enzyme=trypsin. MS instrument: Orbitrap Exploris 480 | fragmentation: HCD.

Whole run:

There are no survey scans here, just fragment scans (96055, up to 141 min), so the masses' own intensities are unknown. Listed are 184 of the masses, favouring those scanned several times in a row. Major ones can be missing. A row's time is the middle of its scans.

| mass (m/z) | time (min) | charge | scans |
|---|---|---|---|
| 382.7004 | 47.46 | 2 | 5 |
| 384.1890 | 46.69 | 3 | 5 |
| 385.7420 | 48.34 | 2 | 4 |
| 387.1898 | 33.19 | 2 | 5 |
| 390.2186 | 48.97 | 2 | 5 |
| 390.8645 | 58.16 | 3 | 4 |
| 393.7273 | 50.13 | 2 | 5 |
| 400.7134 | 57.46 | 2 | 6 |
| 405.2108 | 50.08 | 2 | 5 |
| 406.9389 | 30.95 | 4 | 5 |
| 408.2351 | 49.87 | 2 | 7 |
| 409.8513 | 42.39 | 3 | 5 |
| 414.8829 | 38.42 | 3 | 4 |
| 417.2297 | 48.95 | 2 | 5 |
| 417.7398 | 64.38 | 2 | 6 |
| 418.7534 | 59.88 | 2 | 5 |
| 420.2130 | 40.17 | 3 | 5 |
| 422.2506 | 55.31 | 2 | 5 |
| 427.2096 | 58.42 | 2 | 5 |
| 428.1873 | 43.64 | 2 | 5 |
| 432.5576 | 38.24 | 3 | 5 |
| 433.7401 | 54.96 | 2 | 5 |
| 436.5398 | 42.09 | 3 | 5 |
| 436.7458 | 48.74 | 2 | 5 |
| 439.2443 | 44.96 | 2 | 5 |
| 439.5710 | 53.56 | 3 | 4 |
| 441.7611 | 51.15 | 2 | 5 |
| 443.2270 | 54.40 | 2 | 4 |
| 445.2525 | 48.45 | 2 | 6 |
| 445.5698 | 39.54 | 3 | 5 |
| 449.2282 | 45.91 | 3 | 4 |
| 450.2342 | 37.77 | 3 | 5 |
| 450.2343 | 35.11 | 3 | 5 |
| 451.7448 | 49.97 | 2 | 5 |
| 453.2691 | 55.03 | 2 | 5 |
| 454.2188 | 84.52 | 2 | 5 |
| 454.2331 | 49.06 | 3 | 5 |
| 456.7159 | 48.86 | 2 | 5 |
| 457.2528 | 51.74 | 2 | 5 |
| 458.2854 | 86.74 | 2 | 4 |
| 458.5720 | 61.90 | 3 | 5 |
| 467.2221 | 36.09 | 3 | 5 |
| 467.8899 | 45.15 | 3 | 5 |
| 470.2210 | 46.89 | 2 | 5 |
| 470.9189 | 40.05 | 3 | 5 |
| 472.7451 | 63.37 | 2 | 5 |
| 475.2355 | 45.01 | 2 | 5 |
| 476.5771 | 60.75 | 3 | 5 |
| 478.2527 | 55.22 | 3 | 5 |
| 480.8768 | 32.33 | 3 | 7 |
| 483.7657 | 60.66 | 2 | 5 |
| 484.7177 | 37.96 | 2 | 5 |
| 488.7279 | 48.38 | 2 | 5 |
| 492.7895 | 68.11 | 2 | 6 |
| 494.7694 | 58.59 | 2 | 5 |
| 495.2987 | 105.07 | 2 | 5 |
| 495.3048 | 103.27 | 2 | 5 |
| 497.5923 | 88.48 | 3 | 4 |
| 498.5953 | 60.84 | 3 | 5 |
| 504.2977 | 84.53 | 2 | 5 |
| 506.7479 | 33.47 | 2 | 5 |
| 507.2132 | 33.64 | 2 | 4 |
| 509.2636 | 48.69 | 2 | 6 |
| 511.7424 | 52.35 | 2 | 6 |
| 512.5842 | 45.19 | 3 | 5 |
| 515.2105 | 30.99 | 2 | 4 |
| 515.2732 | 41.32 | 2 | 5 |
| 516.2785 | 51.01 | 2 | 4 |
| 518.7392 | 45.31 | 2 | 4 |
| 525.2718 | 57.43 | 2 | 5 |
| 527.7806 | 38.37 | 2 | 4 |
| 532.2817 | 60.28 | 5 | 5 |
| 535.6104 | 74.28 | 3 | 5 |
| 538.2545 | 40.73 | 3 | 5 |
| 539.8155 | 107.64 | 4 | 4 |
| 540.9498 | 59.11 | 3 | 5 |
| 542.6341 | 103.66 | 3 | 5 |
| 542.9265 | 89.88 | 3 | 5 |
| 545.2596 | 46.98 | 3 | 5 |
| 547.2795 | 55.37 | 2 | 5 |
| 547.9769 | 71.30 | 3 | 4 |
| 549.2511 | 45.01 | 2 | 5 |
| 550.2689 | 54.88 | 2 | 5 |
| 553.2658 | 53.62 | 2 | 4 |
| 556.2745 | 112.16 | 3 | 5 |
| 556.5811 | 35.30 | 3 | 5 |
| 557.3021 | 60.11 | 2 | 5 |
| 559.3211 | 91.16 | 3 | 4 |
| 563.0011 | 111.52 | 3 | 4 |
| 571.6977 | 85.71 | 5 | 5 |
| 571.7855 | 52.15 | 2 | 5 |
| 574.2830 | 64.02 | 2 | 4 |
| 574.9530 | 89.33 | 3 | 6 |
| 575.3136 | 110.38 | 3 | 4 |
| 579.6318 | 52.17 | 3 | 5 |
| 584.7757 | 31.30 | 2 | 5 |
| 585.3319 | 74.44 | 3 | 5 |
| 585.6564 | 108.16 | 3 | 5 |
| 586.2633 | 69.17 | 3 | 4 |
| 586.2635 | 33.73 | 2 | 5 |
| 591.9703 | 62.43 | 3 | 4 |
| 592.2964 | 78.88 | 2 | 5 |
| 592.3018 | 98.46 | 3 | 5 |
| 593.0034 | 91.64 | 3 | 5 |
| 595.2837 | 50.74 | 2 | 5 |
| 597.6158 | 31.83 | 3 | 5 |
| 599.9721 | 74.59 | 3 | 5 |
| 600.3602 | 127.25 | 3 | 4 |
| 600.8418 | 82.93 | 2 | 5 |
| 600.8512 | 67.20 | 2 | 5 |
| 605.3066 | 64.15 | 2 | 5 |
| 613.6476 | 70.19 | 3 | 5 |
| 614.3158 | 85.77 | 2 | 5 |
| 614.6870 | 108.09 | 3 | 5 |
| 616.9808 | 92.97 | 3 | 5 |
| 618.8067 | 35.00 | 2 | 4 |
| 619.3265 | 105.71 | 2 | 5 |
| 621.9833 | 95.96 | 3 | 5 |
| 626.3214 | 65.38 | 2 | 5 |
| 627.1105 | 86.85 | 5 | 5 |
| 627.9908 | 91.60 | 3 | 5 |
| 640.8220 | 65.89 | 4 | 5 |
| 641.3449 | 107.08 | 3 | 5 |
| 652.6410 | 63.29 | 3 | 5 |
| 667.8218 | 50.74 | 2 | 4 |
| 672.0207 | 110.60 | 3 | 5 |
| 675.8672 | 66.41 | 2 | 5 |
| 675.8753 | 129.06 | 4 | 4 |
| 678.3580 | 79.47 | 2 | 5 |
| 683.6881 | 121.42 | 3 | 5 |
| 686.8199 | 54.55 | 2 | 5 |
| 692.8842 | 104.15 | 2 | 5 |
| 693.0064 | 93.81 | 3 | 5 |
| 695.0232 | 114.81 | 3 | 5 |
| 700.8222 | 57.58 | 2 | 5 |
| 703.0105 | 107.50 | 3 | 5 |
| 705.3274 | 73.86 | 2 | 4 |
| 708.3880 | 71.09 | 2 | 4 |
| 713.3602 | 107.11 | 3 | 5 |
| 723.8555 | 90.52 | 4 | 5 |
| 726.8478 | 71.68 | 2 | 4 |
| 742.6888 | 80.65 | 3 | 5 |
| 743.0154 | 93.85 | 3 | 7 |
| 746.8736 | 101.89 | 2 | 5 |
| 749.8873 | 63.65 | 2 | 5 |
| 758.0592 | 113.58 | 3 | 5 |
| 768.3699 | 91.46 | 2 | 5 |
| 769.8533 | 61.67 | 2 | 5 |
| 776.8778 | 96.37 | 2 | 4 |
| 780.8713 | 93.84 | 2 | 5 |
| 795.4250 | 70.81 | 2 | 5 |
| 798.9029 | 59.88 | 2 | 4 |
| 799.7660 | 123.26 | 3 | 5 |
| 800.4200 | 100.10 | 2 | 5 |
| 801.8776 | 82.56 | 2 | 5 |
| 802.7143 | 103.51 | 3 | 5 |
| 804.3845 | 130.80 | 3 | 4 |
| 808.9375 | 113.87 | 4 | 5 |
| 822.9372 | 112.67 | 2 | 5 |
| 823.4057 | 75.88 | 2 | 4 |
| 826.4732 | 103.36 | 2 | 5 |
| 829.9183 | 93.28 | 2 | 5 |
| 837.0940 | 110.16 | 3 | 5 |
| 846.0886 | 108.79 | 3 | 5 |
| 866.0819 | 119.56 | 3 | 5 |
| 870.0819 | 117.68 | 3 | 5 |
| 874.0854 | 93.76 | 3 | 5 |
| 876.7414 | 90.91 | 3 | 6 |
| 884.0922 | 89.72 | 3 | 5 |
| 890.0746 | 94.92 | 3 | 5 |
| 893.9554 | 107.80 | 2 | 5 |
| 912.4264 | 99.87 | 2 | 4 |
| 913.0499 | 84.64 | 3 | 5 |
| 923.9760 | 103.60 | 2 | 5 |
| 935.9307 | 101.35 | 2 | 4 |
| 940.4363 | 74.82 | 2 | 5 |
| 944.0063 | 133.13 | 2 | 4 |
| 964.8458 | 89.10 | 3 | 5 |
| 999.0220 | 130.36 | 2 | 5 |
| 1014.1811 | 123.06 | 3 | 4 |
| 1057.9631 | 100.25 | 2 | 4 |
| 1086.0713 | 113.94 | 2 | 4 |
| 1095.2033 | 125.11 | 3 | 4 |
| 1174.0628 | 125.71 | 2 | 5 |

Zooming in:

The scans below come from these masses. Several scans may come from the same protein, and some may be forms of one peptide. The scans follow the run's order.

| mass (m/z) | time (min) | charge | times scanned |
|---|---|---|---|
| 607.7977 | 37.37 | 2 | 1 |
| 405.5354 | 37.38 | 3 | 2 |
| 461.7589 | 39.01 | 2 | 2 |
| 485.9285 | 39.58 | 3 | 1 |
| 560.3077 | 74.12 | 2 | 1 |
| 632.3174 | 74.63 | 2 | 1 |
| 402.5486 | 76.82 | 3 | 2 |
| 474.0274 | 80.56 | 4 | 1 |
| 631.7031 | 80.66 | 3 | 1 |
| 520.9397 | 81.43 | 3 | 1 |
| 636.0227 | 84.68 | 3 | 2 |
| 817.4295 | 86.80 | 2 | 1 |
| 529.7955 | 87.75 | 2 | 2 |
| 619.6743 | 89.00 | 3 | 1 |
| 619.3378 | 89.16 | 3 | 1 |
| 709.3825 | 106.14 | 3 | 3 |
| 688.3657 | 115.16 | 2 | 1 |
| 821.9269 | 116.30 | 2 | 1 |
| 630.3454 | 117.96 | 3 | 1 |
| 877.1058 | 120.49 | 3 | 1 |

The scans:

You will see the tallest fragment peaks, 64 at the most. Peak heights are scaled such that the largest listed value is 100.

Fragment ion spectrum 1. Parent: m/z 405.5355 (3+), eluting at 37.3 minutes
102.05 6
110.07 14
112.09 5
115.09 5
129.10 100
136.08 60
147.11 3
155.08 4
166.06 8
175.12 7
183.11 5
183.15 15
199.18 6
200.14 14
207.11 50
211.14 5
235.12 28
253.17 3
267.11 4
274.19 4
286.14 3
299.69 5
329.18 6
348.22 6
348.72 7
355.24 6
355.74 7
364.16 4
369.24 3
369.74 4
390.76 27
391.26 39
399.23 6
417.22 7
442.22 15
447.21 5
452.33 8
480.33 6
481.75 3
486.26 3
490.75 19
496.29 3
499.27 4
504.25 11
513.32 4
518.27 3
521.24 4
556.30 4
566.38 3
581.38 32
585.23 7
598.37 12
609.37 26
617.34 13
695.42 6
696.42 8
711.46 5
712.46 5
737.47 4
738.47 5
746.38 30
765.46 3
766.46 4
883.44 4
Assignments: {"102.05": "immonium E", "110.07": "immonium H", "112.09": "immonium R-NH3", "136.08": "immonium Y", "175.12": "y1", "207.11": "a2", "364.16": "int PHE", "417.22": "y4", "442.22": "y8 2+", "490.75": "y9 2+", "504.25": "y5", "617.34": "y6", "746.38": "y7", "883.44": "y8"}
Best match: AYPHELSGGQR
Reliability: 0.99

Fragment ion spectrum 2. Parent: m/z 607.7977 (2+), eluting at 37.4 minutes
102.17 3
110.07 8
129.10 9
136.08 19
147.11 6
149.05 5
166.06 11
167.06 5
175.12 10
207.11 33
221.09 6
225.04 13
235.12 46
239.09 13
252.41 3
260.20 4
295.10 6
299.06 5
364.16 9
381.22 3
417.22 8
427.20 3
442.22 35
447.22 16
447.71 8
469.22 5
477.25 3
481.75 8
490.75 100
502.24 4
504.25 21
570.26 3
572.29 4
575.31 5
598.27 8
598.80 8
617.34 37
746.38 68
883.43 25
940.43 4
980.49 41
Same neutral mass as scan 1, at another charge and at about the same time. Shared peaks include that scan's y1, y4, y5, y6, y7, y8, y8 2+ and y9 2+.
Assignments: {"110.07": "immonium H", "136.08": "immonium Y", "175.12": "y1", "207.11": "a2", "235.12": "int PH", "364.16": "int PHE", "417.22": "y4", "442.22": "y8 2+", "447.71": "b9-H2O 2+", "469.22": "b4", "481.75": "y9-H2O 2+", "490.75": "y9 2+", "504.25": "y5", "572.29": "y10 2+", "598.80": "prec-H2O 2+", "617.34": "y6", "746.38": "y7", "883.43": "y8", "980.49": "y9"}
Best match: AYPHELSGGQR
Reliability: 0.99

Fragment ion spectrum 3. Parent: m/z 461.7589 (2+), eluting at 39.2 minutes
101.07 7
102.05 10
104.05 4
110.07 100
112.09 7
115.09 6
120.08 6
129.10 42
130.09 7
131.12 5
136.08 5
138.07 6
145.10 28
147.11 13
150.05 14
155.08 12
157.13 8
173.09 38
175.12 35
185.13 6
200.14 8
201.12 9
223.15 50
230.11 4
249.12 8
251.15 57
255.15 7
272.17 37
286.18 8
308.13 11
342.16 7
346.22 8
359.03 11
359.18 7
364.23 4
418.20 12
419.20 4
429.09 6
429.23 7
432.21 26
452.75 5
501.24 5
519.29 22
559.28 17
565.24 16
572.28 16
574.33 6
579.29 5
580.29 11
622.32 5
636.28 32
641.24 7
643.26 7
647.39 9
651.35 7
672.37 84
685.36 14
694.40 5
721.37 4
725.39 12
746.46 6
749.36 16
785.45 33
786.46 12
Assignments: {"102.05": "immonium E", "110.07": "immonium H", "112.09": "immonium R-NH3", "157.13": "int LA-CO", "175.12": "y1", "185.13": "int LA", "223.15": "a2", "251.15": "b2", "255.15": "y2-NH3", "272.17": "y2", "346.22": "b3-H2O", "364.23": "b3", "452.75": "prec-H2O 2+", "559.28": "y5", "651.35": "b6", "672.37": "y6", "785.45": "y7"}
Best match: HLLASEPR
Reliability: 0.99

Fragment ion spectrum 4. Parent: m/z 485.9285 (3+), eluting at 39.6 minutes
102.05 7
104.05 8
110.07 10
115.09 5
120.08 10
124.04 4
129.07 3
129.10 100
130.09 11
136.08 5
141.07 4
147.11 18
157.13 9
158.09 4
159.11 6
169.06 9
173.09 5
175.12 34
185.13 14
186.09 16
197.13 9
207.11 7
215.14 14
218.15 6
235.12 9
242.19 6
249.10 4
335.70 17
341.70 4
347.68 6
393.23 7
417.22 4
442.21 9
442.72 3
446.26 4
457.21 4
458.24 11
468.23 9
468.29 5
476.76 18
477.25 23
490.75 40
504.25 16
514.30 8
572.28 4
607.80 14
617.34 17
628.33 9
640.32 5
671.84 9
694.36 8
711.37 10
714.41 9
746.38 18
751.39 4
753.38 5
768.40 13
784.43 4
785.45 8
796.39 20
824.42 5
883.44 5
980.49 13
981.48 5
Relative to scan 1, this peptide measures about 241.18 Da heavier. Recurring here: that scan's y1, y4, y5, y6, y7, y8 and y9 2+.
Assignments: {"102.05": "immonium E", "110.07": "immonium H", "136.08": "immonium Y", "158.09": "y1-NH3", "175.12": "y1", "242.19": "b2", "417.22": "y4", "490.75": "y9 2+", "504.25": "y5", "572.28": "y10 2+", "607.80": "y11 2+", "617.34": "y6", "671.84": "y12 2+", "746.38": "y7", "883.44": "y8", "980.49": "y9"}
Best match: LKAYPHELSGGQR
Reliability: 0.99

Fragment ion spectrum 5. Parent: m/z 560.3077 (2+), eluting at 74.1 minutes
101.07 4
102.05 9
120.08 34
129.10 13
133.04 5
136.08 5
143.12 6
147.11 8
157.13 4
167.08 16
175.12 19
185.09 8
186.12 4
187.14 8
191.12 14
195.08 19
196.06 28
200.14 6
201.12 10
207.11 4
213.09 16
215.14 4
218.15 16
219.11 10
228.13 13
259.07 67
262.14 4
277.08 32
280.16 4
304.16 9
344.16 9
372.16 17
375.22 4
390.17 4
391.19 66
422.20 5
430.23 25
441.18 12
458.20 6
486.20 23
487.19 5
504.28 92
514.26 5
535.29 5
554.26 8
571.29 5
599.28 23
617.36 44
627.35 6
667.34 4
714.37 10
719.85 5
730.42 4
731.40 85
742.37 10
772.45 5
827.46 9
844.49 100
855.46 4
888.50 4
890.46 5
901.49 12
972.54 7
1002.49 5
Assignments: {"102.05": "immonium E", "120.08": "immonium F", "129.10": "y1-H2O", "147.11": "y1", "191.12": "a2", "219.11": "b2", "262.14": "y2", "375.22": "y3", "772.45": "y7", "901.49": "y8", "972.54": "y9"}
Best match: FAENALVIDK
Reliability: 0.90
Further peaks fit a co-eluting peptide: EM[+15.9949]LNILSER, charge 2, m/z 560.79; its peaks: y1 175.12, b2 277.08, y2 304.16, b3 390.17, y3 391.19, y4 504.28, y5 617.36, y6 731.40, y7 844.49

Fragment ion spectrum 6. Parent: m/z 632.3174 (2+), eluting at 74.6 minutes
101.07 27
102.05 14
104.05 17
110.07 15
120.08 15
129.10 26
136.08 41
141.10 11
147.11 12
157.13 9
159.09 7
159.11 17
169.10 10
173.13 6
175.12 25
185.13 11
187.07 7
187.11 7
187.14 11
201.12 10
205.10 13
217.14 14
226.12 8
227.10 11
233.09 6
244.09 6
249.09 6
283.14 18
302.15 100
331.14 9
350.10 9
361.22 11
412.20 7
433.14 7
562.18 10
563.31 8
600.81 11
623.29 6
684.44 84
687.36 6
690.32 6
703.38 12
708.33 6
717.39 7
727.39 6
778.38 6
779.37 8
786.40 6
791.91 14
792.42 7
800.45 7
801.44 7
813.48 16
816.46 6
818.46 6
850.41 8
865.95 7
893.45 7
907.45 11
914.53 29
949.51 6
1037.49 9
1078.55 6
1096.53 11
Assignments: {"102.05": "immonium E", "104.05": "immonium M", "175.12": "y1", "350.10": "b3", "361.22": "y3", "433.14": "b4-H2O", "562.18": "b5-H2O", "684.44": "y6", "813.48": "y7", "914.53": "y8"}
Best match: SDM[+15.9949]TEPLLSVR
Reliability: 0.99

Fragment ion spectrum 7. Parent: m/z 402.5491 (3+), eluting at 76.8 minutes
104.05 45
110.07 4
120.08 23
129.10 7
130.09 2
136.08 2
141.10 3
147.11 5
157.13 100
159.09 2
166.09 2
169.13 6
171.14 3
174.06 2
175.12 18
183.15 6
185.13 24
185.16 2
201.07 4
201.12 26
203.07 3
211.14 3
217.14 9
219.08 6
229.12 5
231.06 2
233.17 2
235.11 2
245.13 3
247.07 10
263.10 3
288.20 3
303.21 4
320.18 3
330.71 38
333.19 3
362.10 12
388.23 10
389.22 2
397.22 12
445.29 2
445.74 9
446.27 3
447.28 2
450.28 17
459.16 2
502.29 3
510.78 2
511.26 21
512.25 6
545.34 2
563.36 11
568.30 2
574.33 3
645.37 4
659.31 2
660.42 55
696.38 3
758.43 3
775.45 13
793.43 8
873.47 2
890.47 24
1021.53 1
Assignments: {"104.05": "immonium M", "120.08": "immonium F", "157.13": "a2", "175.12": "y1", "183.15": "int PL-CO", "185.13": "b2", "203.07": "int DD-CO", "211.14": "int PL", "217.14": "int LM-CO", "219.08": "int MD-CO", "231.06": "int DD", "245.13": "int LM", "247.07": "int MD", "303.21": "y2", "330.71": "y5 2+", "362.10": "int MDD", "388.23": "y6 2+", "445.74": "y7 2+", "450.28": "y3", "459.16": "int MDDP", "511.26": "y8 2+", "563.36": "y4", "660.42": "y5", "775.45": "y6", "890.47": "y7"}
Best match: ALMDDPLFKR
Reliability: 0.99

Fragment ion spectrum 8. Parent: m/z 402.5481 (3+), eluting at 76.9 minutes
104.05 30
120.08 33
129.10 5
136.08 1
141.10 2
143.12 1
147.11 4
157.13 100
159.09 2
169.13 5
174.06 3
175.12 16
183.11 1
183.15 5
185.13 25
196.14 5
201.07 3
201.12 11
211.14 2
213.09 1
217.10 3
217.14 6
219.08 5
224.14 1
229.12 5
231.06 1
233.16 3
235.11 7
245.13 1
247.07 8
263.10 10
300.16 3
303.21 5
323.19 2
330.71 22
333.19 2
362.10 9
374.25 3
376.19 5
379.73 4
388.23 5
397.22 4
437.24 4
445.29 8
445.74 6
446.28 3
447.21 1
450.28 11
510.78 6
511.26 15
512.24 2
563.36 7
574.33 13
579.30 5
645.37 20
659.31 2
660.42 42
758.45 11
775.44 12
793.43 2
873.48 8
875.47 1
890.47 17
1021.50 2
Same precursor as scan 7 and at about the same time. Shared peaks include that scan's y4, y5, y5 2+, y6, y6 2+, y7, y7 2+ and y8 2+.
Assignments: {"104.05": "immonium M", "120.08": "immonium F", "157.13": "a2", "175.12": "y1", "183.15": "int PL-CO", "185.13": "b2", "211.14": "int PL", "213.09": "int DP", "217.14": "int LM-CO", "219.08": "int MD-CO", "231.06": "int DD", "245.13": "int LM", "247.07": "int MD", "303.21": "y2", "330.71": "y5 2+", "362.10": "int MDD", "388.23": "y6 2+", "445.74": "y7 2+", "450.28": "y3", "511.26": "y8 2+", "563.36": "y4", "660.42": "y5", "775.44": "y6", "890.47": "y7", "1021.50": "y8"}
Best match: ALMDDPLFKR
Reliability: 0.99

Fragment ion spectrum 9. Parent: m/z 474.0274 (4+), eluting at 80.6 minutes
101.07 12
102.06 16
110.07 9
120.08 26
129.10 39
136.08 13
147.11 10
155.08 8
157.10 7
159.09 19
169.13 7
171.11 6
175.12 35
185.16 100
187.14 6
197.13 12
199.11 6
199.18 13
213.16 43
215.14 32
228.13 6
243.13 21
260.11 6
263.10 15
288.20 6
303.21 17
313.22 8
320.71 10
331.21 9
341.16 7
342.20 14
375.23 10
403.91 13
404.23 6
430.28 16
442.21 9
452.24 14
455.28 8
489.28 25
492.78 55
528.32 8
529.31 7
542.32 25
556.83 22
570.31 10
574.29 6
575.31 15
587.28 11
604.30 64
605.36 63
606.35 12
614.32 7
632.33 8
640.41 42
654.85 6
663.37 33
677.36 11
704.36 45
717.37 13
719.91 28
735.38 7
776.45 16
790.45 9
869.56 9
Assignments: {"101.07": "immonium Q", "102.06": "immonium E", "175.12": "y1", "185.16": "a2", "213.16": "b2", "303.21": "y2", "342.20": "b3", "455.28": "b4", "492.78": "y8 2+", "529.31": "y4", "542.32": "y9 2+", "606.35": "y10 2+", "654.85": "y11-NH3 2+", "663.37": "y11 2+", "719.91": "y12 2+", "776.45": "y13 2+"}
Best match: VLELLNQVGIREPEKR
Reliability: 0.99
Further peaks fit a co-eluting peptide: KAIFDEIDNSLR, charge 3, m/z 474.25; its peaks: y2 288.20, b3 313.22, y3 375.23, y4 489.28, b5 575.31, y5 604.30, b6 704.36

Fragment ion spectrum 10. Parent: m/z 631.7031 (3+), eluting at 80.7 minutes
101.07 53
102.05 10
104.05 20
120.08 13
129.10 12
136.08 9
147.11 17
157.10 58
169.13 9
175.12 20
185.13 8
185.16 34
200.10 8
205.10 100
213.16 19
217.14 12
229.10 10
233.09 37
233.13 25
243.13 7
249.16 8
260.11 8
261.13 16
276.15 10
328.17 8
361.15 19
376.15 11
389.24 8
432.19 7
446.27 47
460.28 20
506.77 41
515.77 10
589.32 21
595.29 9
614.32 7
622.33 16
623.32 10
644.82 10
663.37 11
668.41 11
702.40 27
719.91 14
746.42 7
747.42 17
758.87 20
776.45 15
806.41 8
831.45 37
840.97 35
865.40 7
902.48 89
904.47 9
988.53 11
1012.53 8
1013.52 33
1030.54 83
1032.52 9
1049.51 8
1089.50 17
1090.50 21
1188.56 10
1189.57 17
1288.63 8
The same neutral mass as scan 9, at another charge and at about the same time. The peaks in common include scan 9's b2, y1, y11 2+, y12 2+ and y13 2+.
Assignments: {"101.07": "immonium Q", "102.05": "immonium E", "175.12": "y1", "185.16": "a2", "213.16": "b2", "663.37": "y11 2+", "719.91": "y12 2+", "776.45": "y13 2+", "840.97": "y14 2+"}
Best match: VLELLNQVGIREPEKR
Reliability: 0.90
Further peaks fit a co-eluting peptide: TMQAELEALEK, charge 2, m/z 631.82; its peaks: y1 147.11, b2 233.09, y2 276.15, b3 361.15, y3 389.24, b4 432.19, y4 460.28, y5 589.32, y6 702.40, y7 831.45, y8 902.48, y9 1030.54

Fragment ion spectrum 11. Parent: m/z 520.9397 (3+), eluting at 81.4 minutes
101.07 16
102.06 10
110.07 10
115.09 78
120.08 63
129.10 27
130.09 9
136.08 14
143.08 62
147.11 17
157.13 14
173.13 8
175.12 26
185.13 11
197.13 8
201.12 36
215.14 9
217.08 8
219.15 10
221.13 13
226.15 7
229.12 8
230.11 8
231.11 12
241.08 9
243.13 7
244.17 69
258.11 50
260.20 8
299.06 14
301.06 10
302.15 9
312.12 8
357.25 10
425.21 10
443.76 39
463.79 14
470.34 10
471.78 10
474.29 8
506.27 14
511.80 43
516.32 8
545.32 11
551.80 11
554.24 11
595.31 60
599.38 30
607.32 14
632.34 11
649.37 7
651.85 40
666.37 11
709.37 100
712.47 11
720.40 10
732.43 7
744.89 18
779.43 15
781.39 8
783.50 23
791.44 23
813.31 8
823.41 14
Assignments: {"102.06": "immonium E", "115.09": "a2", "143.08": "b2", "175.12": "y1", "230.11": "a3", "258.11": "b3", "443.76": "y7 2+", "516.32": "y4", "551.80": "y9 2+", "595.31": "y10 2+", "651.85": "y11 2+", "709.37": "y12 2+", "744.89": "y13 2+"}
Best match: AADLSTDVRDIVER via the M+1 peak
Reliability: 0.99

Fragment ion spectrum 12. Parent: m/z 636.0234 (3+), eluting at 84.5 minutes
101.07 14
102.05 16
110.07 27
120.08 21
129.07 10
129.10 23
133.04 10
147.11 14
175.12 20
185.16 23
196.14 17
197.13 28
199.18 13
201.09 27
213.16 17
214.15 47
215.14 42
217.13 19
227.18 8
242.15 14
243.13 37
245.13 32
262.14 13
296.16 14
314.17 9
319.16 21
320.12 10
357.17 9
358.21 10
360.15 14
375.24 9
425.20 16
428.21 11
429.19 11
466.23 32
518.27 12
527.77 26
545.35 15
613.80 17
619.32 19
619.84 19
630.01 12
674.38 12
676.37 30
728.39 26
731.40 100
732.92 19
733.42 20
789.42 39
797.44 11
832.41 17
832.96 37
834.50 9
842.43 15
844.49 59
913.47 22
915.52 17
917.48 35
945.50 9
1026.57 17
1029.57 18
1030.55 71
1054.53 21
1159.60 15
Assignments: {"101.07": "a1", "102.05": "immonium E", "110.07": "immonium H", "175.12": "y1", "214.15": "a2", "242.15": "b2", "296.16": "b3-NH3", "314.17": "int IAE", "425.20": "b4-NH3", "518.27": "y5", "527.77": "y10 2+", "619.32": "y6", "619.84": "y12 2+", "630.01": "prec-H2O 3+", "676.37": "y13 2+", "732.92": "y14 2+", "733.42": "y14 2+ isotope", "789.42": "y8", "797.44": "y15 2+", "832.96": "y16 2+", "917.48": "y9", "1054.53": "y10"}
Best match: QIAEILALHQGLTGQSAR
Reliability: 0.99

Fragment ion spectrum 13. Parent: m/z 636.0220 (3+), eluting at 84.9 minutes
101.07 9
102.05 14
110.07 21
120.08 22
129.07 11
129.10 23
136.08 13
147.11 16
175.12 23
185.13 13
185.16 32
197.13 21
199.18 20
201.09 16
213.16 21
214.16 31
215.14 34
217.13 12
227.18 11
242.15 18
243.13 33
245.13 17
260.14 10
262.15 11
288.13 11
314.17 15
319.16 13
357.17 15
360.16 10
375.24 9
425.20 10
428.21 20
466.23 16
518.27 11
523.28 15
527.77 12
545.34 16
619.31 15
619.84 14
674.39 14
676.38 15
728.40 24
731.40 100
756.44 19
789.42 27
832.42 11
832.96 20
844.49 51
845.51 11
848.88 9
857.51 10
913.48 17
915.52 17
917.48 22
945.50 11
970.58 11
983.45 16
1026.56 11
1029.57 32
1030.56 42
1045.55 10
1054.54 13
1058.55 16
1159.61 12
Same precursor as scan 12 and at about the same time. Recurring here: scan 12's y6, y8, y9, y10, y10 2+, y12 2+, y13 2+ and y16 2+.
Assignments: {"101.07": "a1", "102.05": "immonium E", "110.07": "immonium H", "175.12": "y1", "214.16": "a2", "242.15": "b2", "314.17": "int IAE", "425.20": "b4-NH3", "518.27": "y5", "527.77": "y10 2+", "619.31": "y6", "619.84": "y12 2+", "676.38": "y13 2+", "789.42": "y8", "832.96": "y16 2+", "917.48": "y9", "1054.54": "y10"}
Best match: QIAEILALHQGLTGQSAR
Reliability: 0.99

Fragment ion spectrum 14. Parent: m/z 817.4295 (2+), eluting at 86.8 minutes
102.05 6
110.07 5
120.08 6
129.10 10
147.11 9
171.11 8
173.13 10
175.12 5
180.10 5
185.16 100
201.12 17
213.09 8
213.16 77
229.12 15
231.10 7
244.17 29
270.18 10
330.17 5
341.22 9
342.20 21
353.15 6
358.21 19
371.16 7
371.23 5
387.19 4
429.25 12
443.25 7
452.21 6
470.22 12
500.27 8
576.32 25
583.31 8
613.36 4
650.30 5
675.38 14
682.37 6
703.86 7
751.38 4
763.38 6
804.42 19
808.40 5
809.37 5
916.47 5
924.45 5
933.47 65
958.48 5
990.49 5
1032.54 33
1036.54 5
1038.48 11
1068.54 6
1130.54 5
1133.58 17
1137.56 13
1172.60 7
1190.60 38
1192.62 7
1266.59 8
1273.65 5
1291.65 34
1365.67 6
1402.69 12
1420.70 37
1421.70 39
Assignments: {"102.05": "immonium E", "120.08": "immonium F", "129.10": "y1-H2O", "147.11": "y1", "173.13": "int TV-CO", "185.16": "a2", "201.12": "int TV", "213.09": "int ET-H2O", "213.16": "b2", "229.12": "int VE", "231.10": "int ET", "244.17": "y2", "330.17": "int VET", "342.20": "b3", "358.21": "y3", "429.25": "y4", "443.25": "b4", "500.27": "b5", "576.32": "y5", "583.31": "b6-H2O", "675.38": "y6", "682.37": "b7-H2O", "751.38": "y14-H2O 2+", "804.42": "y7", "933.47": "y8", "958.48": "b9", "1032.54": "y9", "1133.58": "y10", "1172.60": "y11-H2O", "1190.60": "y11", "1273.65": "y12-H2O", "1291.65": "y12", "1402.69": "y13-H2O", "1420.70": "y13", "1421.70": "y13 isotope"}
Best match: IVETGTVEEVFANPK via the M+1 peak
Reliability: 0.99

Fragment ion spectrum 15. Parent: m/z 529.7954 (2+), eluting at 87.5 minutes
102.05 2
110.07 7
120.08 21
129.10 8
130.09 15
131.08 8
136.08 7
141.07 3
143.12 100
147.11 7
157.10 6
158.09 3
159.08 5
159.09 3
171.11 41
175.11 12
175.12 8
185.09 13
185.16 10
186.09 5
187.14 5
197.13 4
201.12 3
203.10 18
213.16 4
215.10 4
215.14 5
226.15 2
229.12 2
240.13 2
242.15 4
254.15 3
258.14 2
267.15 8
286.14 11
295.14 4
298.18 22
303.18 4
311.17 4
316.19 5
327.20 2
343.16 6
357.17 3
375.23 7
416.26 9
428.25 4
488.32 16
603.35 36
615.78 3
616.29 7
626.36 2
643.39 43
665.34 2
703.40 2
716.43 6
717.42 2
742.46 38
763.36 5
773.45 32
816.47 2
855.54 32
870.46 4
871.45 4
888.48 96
Assignments: {"143.12": "a2", "158.09": "y1-NH3", "171.11": "b2", "175.12": "y1", "201.12": "int LS", "215.10": "int VD", "229.12": "int ID", "258.14": "a3", "286.14": "b3", "343.16": "b4", "375.23": "y3", "488.32": "y4", "603.35": "y5", "716.43": "y6", "773.45": "y7", "870.46": "y8-H2O", "871.45": "y8-NH3", "888.48": "y8"}
Best match: AVDGIDLSLR
Reliability: 0.99
Further peaks fit a co-eluting peptide: TTLVNLLQR, charge 2, m/z 529.32; its peaks: b2 203.10, y2 303.18, b3 316.19, y3 416.26, y5 643.39, y6 742.46, y7 855.54

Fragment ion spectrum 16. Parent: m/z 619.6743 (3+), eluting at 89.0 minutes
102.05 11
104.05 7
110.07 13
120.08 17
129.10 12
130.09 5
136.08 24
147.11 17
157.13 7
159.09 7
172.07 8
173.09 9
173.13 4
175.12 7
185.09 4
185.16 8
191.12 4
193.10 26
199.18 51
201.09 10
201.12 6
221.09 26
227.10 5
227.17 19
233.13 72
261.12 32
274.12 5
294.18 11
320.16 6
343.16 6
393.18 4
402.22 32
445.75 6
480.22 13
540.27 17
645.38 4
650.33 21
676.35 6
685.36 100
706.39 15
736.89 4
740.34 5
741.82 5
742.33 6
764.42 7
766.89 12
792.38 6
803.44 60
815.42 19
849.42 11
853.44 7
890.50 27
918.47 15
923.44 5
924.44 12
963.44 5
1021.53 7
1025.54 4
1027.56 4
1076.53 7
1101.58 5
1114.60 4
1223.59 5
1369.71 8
Assignments: {"102.05": "immonium E", "110.07": "immonium H", "120.08": "immonium F", "129.10": "y1-H2O", "130.09": "y1-NH3", "136.08": "immonium Y", "147.11": "y1", "199.18": "a2", "227.17": "b2", "294.18": "y2", "445.75": "y8 2+", "480.22": "int PSASH", "676.35": "y13-H2O 2+", "685.36": "y13 2+", "766.89": "y14 2+", "815.42": "y15 2+", "890.50": "y8", "1027.56": "y9", "1369.71": "y13"}
Best match: LLPYPSASHPSGEILFK via the M+1 peak
Reliability: 0.99

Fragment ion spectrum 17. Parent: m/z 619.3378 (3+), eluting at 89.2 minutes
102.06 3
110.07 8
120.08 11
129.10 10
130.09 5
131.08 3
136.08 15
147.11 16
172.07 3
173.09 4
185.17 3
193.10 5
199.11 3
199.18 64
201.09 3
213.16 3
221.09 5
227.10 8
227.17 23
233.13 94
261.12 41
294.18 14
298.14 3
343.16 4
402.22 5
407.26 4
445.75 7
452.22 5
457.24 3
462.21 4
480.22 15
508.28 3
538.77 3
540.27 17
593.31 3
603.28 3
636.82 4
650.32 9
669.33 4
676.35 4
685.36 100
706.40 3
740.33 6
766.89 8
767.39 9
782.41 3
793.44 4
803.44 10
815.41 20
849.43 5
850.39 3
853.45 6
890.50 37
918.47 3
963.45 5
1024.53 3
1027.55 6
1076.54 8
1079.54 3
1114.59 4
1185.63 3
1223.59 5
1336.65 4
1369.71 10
Assignments: {"102.06": "immonium E", "110.07": "immonium H", "120.08": "immonium F", "129.10": "y1-H2O", "130.09": "y1-NH3", "136.08": "immonium Y", "147.11": "y1", "199.18": "a2", "227.17": "b2", "233.13": "int PY-CO", "261.12": "int PY", "294.18": "y2", "343.16": "int PSAS", "407.26": "y3", "445.75": "y8 2+", "480.22": "int PSASH", "593.31": "y11 2+", "603.28": "int PYPSAS", "676.35": "y13-H2O 2+", "685.36": "y13 2+", "766.89": "y14 2+", "767.39": "y14 2+ isotope", "793.44": "y7", "815.41": "y15 2+", "890.50": "y8", "1027.55": "y9", "1114.59": "y10", "1185.63": "y11", "1336.65": "b13", "1369.71": "y13"}
Best match: LLPYPSASHPSGEILFK
Reliability: 0.99
Further peaks fit a co-eluting peptide: SAPEALDFIM[+15.9949]K, charge 2, m/z 619.31; its peaks: y5 669.33, y6 782.41, y7 853.45, y9 1079.54

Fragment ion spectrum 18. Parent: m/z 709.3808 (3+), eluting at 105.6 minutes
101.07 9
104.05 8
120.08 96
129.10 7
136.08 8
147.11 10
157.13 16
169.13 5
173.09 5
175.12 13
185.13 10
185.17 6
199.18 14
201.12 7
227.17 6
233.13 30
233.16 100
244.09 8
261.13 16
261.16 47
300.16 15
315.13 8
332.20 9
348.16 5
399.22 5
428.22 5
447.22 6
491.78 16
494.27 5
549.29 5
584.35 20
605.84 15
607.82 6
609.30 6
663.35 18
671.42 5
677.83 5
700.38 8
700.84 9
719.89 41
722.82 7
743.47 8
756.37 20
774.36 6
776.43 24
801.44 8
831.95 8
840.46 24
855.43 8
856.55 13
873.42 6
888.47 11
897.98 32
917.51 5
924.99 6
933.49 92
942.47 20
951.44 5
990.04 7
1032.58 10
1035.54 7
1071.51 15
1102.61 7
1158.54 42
Assignments: {"101.07": "immonium Q", "120.08": "immonium F", "157.13": "int LA-CO", "175.12": "y1", "185.13": "int LA", "199.18": "int IL-CO", "227.17": "int IL", "233.16": "a2", "244.09": "int DQ", "261.16": "b2", "300.16": "int LAD", "315.13": "int ADQ", "332.20": "b3", "428.22": "int LADQ", "447.22": "b4", "491.78": "y9 2+", "549.29": "y10 2+", "605.84": "y11 2+", "663.35": "y12 2+", "719.89": "y13 2+", "776.43": "y14 2+", "831.95": "y15-NH3 2+", "840.46": "y15 2+", "897.98": "y16 2+", "924.99": "y17-NH3 2+", "933.49": "y17 2+", "990.04": "y18 2+"}
Best match: FLADQILDIDGRNPQLAAR
Reliability: 0.99
Further peaks fit a co-eluting peptide: M[+15.9949]LSESVFDAFTR, charge 2, m/z 709.83; its peaks: b2 261.13, b3 348.16, y4 494.27, y5 609.30, y6 756.37, y8 942.47, y9 1071.51, y10 1158.54

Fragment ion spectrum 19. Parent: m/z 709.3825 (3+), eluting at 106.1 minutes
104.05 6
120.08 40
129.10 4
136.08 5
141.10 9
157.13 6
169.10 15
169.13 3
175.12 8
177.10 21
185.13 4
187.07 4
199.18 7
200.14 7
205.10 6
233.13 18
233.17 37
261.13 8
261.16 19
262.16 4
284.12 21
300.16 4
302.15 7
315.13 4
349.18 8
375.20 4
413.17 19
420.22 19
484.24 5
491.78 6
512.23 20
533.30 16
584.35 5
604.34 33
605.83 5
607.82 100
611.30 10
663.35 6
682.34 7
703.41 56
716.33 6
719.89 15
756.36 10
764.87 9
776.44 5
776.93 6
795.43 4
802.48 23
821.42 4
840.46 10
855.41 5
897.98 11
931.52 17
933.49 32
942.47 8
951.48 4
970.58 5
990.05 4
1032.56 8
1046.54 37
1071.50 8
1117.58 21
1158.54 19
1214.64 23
Same precursor as scan 18. Shared peaks include that scan's y9 2+, y11 2+, y12 2+, y13 2+, y14 2+, y15 2+, y16 2+ and y17 2+.
Assignments: {"120.08": "immonium F", "175.12": "y1", "233.17": "a2", "261.16": "b2", "315.13": "int ADQ", "491.78": "y9 2+", "605.83": "y11 2+", "663.35": "y12 2+", "719.89": "y13 2+", "776.44": "y14 2+", "840.46": "y15 2+", "897.98": "y16 2+", "933.49": "y17 2+"}
Best match: FLADQILDIDGRNPQLAAR
Reliability: 0.99
Further peaks fit a co-eluting peptide: GFPADEVVALASSR, charge 2, m/z 709.87; its peaks: b2 205.10, b3 302.15, y3 349.18, y4 420.22, y5 533.30, y6 604.34, y7 703.41, b7 716.33, y8 802.48, y9 931.52, y10 1046.54, y11 1117.58, y12 1214.64

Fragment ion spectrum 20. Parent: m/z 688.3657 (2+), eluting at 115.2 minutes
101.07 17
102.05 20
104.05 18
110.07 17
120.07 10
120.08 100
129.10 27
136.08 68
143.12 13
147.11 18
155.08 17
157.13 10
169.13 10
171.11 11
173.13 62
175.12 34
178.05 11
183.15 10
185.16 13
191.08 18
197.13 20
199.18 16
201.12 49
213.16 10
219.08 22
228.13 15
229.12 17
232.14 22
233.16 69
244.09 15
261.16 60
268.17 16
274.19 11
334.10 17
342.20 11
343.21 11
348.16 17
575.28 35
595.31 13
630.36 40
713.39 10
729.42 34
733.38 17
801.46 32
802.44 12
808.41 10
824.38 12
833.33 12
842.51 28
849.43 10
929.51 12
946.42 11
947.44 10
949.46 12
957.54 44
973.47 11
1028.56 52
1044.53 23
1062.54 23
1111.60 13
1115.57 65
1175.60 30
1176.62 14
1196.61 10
Assignments: {"102.05": "immonium E", "104.05": "immonium M", "173.13": "a2", "175.12": "y1", "201.12": "b2", "274.19": "y2", "334.10": "int M[+15.9949]AD", "342.20": "int EIV", "348.16": "b3", "630.36": "y5", "729.42": "y6", "842.51": "y7", "957.54": "y8", "1028.56": "y9", "1111.60": "y10-CH4SO", "1175.60": "y10"}
Best match: SIM[+15.9949]ADLVNEIVR
Reliability: 0.90

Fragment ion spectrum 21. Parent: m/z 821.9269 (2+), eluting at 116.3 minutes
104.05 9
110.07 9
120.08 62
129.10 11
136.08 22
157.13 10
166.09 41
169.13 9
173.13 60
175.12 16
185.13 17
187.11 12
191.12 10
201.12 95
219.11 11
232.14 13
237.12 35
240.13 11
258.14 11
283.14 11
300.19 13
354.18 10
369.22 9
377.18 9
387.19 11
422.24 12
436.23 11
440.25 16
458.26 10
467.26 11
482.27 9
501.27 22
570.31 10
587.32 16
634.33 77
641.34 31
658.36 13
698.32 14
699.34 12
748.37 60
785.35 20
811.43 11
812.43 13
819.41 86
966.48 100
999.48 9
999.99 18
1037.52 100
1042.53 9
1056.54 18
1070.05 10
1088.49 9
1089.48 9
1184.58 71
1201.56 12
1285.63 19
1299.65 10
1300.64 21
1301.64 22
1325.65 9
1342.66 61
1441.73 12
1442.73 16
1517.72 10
Assignments: {"120.08": "immonium F", "173.13": "a2", "175.12": "y1", "191.12": "int FA-CO", "201.12": "b2", "219.11": "int FA", "232.14": "y2", "240.13": "int VGT-H2O", "258.14": "int VGT", "283.14": "int ANP", "300.19": "b3", "436.23": "y4", "440.25": "b5-H2O", "458.26": "b5", "587.32": "b6-H2O", "634.33": "y6", "658.36": "b7-H2O", "748.37": "y7", "819.41": "y8", "966.48": "y9", "1037.52": "y10", "1184.58": "y11", "1285.63": "y12", "1342.66": "y13", "1441.73": "y14", "1442.73": "y14 isotope"}
Best match: SLVGTFAFANPTGFGR via the M+1 peak
Reliability: 0.99

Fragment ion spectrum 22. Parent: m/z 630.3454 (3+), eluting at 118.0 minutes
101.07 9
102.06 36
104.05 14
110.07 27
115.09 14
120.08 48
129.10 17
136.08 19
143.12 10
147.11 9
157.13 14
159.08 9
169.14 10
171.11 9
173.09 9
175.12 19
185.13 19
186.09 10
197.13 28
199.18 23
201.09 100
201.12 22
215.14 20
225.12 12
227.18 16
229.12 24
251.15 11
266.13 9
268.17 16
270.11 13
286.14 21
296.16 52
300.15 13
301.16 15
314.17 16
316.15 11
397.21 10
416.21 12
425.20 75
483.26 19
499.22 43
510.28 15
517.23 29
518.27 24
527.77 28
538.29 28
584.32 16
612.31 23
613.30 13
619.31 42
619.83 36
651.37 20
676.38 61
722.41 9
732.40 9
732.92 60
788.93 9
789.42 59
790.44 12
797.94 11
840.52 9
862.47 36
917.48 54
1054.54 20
Against scan 13, the neutral mass is about 17.03 Da lighter. Shared peaks include that scan's y5, y6, y8, y9, y10, y10 2+, y12 2+ and y13 2+. Shifted by that mass: that scan's b2 to 225.12.
Assignments: {"101.07": "immonium Q", "102.06": "immonium E", "110.07": "immonium H", "143.12": "int GL-CO", "157.13": "int IA-CO", "159.08": "int TG", "171.11": "int GL", "173.09": "int AE-CO", "175.12": "y1", "185.13": "int IA", "186.09": "int QG", "197.13": "a2", "199.18": "int IL-CO", "201.09": "int AE", "215.14": "int LT", "225.12": "b2", "227.18": "int IL", "251.15": "int LH", "266.13": "int HQ", "268.17": "a3", "296.16": "b3", "301.16": "y6-H2O 2+", "314.17": "int IAE", "397.21": "a4", "425.20": "b4", "518.27": "y5", "527.77": "y10 2+", "538.29": "b5", "584.32": "y11 2+", "619.31": "y6", "619.83": "y12 2+", "651.37": "b6", "676.38": "y13 2+", "722.41": "b7", "732.40": "y7", "732.92": "y14 2+", "788.93": "y15-NH3 2+", "789.42": "y8", "917.48": "y9", "1054.54": "y10"}
Best match: [-17.0265]-QIAEILALHQGLTGQSAR
Reliability: 0.99

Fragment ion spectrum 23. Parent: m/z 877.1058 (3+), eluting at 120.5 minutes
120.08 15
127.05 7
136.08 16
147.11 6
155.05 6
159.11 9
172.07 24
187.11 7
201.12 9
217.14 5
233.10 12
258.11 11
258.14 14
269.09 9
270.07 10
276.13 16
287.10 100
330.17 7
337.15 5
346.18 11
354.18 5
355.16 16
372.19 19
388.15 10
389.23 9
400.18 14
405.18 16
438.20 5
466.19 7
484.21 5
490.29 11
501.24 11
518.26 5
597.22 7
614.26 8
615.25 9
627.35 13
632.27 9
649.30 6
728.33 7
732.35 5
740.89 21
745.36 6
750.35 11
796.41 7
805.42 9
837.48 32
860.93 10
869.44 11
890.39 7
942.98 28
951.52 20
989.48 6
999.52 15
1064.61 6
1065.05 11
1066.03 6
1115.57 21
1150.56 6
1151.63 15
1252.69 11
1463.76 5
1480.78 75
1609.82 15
Assignments: {"120.08": "immonium F", "147.11": "y1", "155.05": "b2-NH3", "172.07": "b2", "201.12": "int SL", "233.10": "int TM", "258.11": "int QE", "258.14": "y2-H2O", "269.09": "b3-H2O", "270.07": "b3-NH3", "287.10": "b3", "330.17": "int DIT", "337.15": "int QEP-H2O", "346.18": "int ITM", "355.16": "int QEP", "372.19": "a4", "400.18": "b4", "405.18": "int FQE", "484.21": "b5-NH3", "490.29": "y4", "518.26": "int IFQE", "614.26": "b6-H2O", "615.25": "b6-NH3", "627.35": "y5", "632.27": "b6", "728.33": "b7-NH3", "740.89": "y13 2+", "745.36": "b7", "796.41": "y14-H2O 2+", "805.42": "y14 2+", "837.48": "y7", "860.93": "y15-NH3 2+", "869.44": "y15 2+", "942.98": "y16 2+", "951.52": "y8", "999.52": "y17 2+", "1064.61": "y9", "1065.05": "y18 2+", "1115.57": "y19 2+", "1151.63": "y10", "1252.69": "y11", "1463.76": "y13-NH3", "1480.78": "y13", "1609.82": "y14"}
Best match: GNDITMIFQEPMTSLNPLHTIEK
Reliability: 0.99

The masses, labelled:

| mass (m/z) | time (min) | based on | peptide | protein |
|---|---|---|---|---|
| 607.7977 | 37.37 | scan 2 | AYPHELSGGQR | ATP-binding component of ABC transporter (Q1MMX5) |
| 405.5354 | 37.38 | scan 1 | AYPHELSGGQR | ATP-binding component of ABC transporter (Q1MMX5) |
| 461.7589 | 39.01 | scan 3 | HLLASEPR | ATP-binding component of ABC transporter (Q1MMX5) |
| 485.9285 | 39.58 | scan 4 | LKAYPHELSGGQR | ATP-binding component of ABC transporter (Q1MMX5) |
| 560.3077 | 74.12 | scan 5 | FAENALVIDK | pepN |
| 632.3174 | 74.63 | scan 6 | SDM[+15.9949]TEPLLSVR | ATP-binding component of ABC transporter (Q1MMX5) |
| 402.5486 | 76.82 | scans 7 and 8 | ALMDDPLFKR | pepN |
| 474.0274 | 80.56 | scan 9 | VLELLNQVGIREPEKR | ATP-binding component of ABC transporter (Q1MMX5) |
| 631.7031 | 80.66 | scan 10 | VLELLNQVGIREPEKR | ATP-binding component of ABC transporter (Q1MMX5) |
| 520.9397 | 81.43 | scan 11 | AADLSTDVRDIVER via the M+1 peak | pepN |
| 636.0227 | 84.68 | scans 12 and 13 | QIAEILALHQGLTGQSAR | ATP-binding component of ABC transporter (Q1MMX5) |
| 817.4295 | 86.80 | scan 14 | IVETGTVEEVFANPK via the M+1 peak | ATP-binding component of ABC transporter (Q1MMX5) |
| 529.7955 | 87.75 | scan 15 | AVDGIDLSLR | ATP-binding component of ABC transporter (Q1MMX5) |
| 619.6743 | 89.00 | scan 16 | LLPYPSASHPSGEILFK via the M+1 peak | ATP-binding component of ABC transporter (Q1MMX5) |
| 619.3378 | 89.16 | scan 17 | LLPYPSASHPSGEILFK | ATP-binding component of ABC transporter (Q1MMX5) |
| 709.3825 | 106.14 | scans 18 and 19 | FLADQILDIDGRNPQLAAR | pepN |
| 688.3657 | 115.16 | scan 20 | SIM[+15.9949]ADLVNEIVR | tig |
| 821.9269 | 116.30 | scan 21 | SLVGTFAFANPTGFGR via the M+1 peak | pepN |
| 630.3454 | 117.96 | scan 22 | [-17.0265]-QIAEILALHQGLTGQSAR | ATP-binding component of ABC transporter (Q1MMX5) |
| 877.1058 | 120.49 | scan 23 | GNDITMIFQEPMTSLNPLHTIEK | ATP-binding component of ABC transporter (Q1MMX5) |

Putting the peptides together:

- Scans 1, 2, 3, 4, 6, 9, 10, 12, 13, 14, 15, 16, 17, 22 and 23: 10 peptides of ATP-binding component of ABC transporter (RL0188, Q1MMX5, Rhizobium johnstonii). These scans cover residues 2-12, 61-77, 94-134, 137-165, 238-252, 258-265 and 304-313 of its 545 residues.
- Scans 5, 7, 8, 11, 18, 19 and 21: 5 peptides of Aminopeptidase N (pepN, Q1MJB9, Rhizobium johnstonii). These scans cover residues 750-759, 778-787, 795-810, 818-836 and 865-878 of its 882 residues.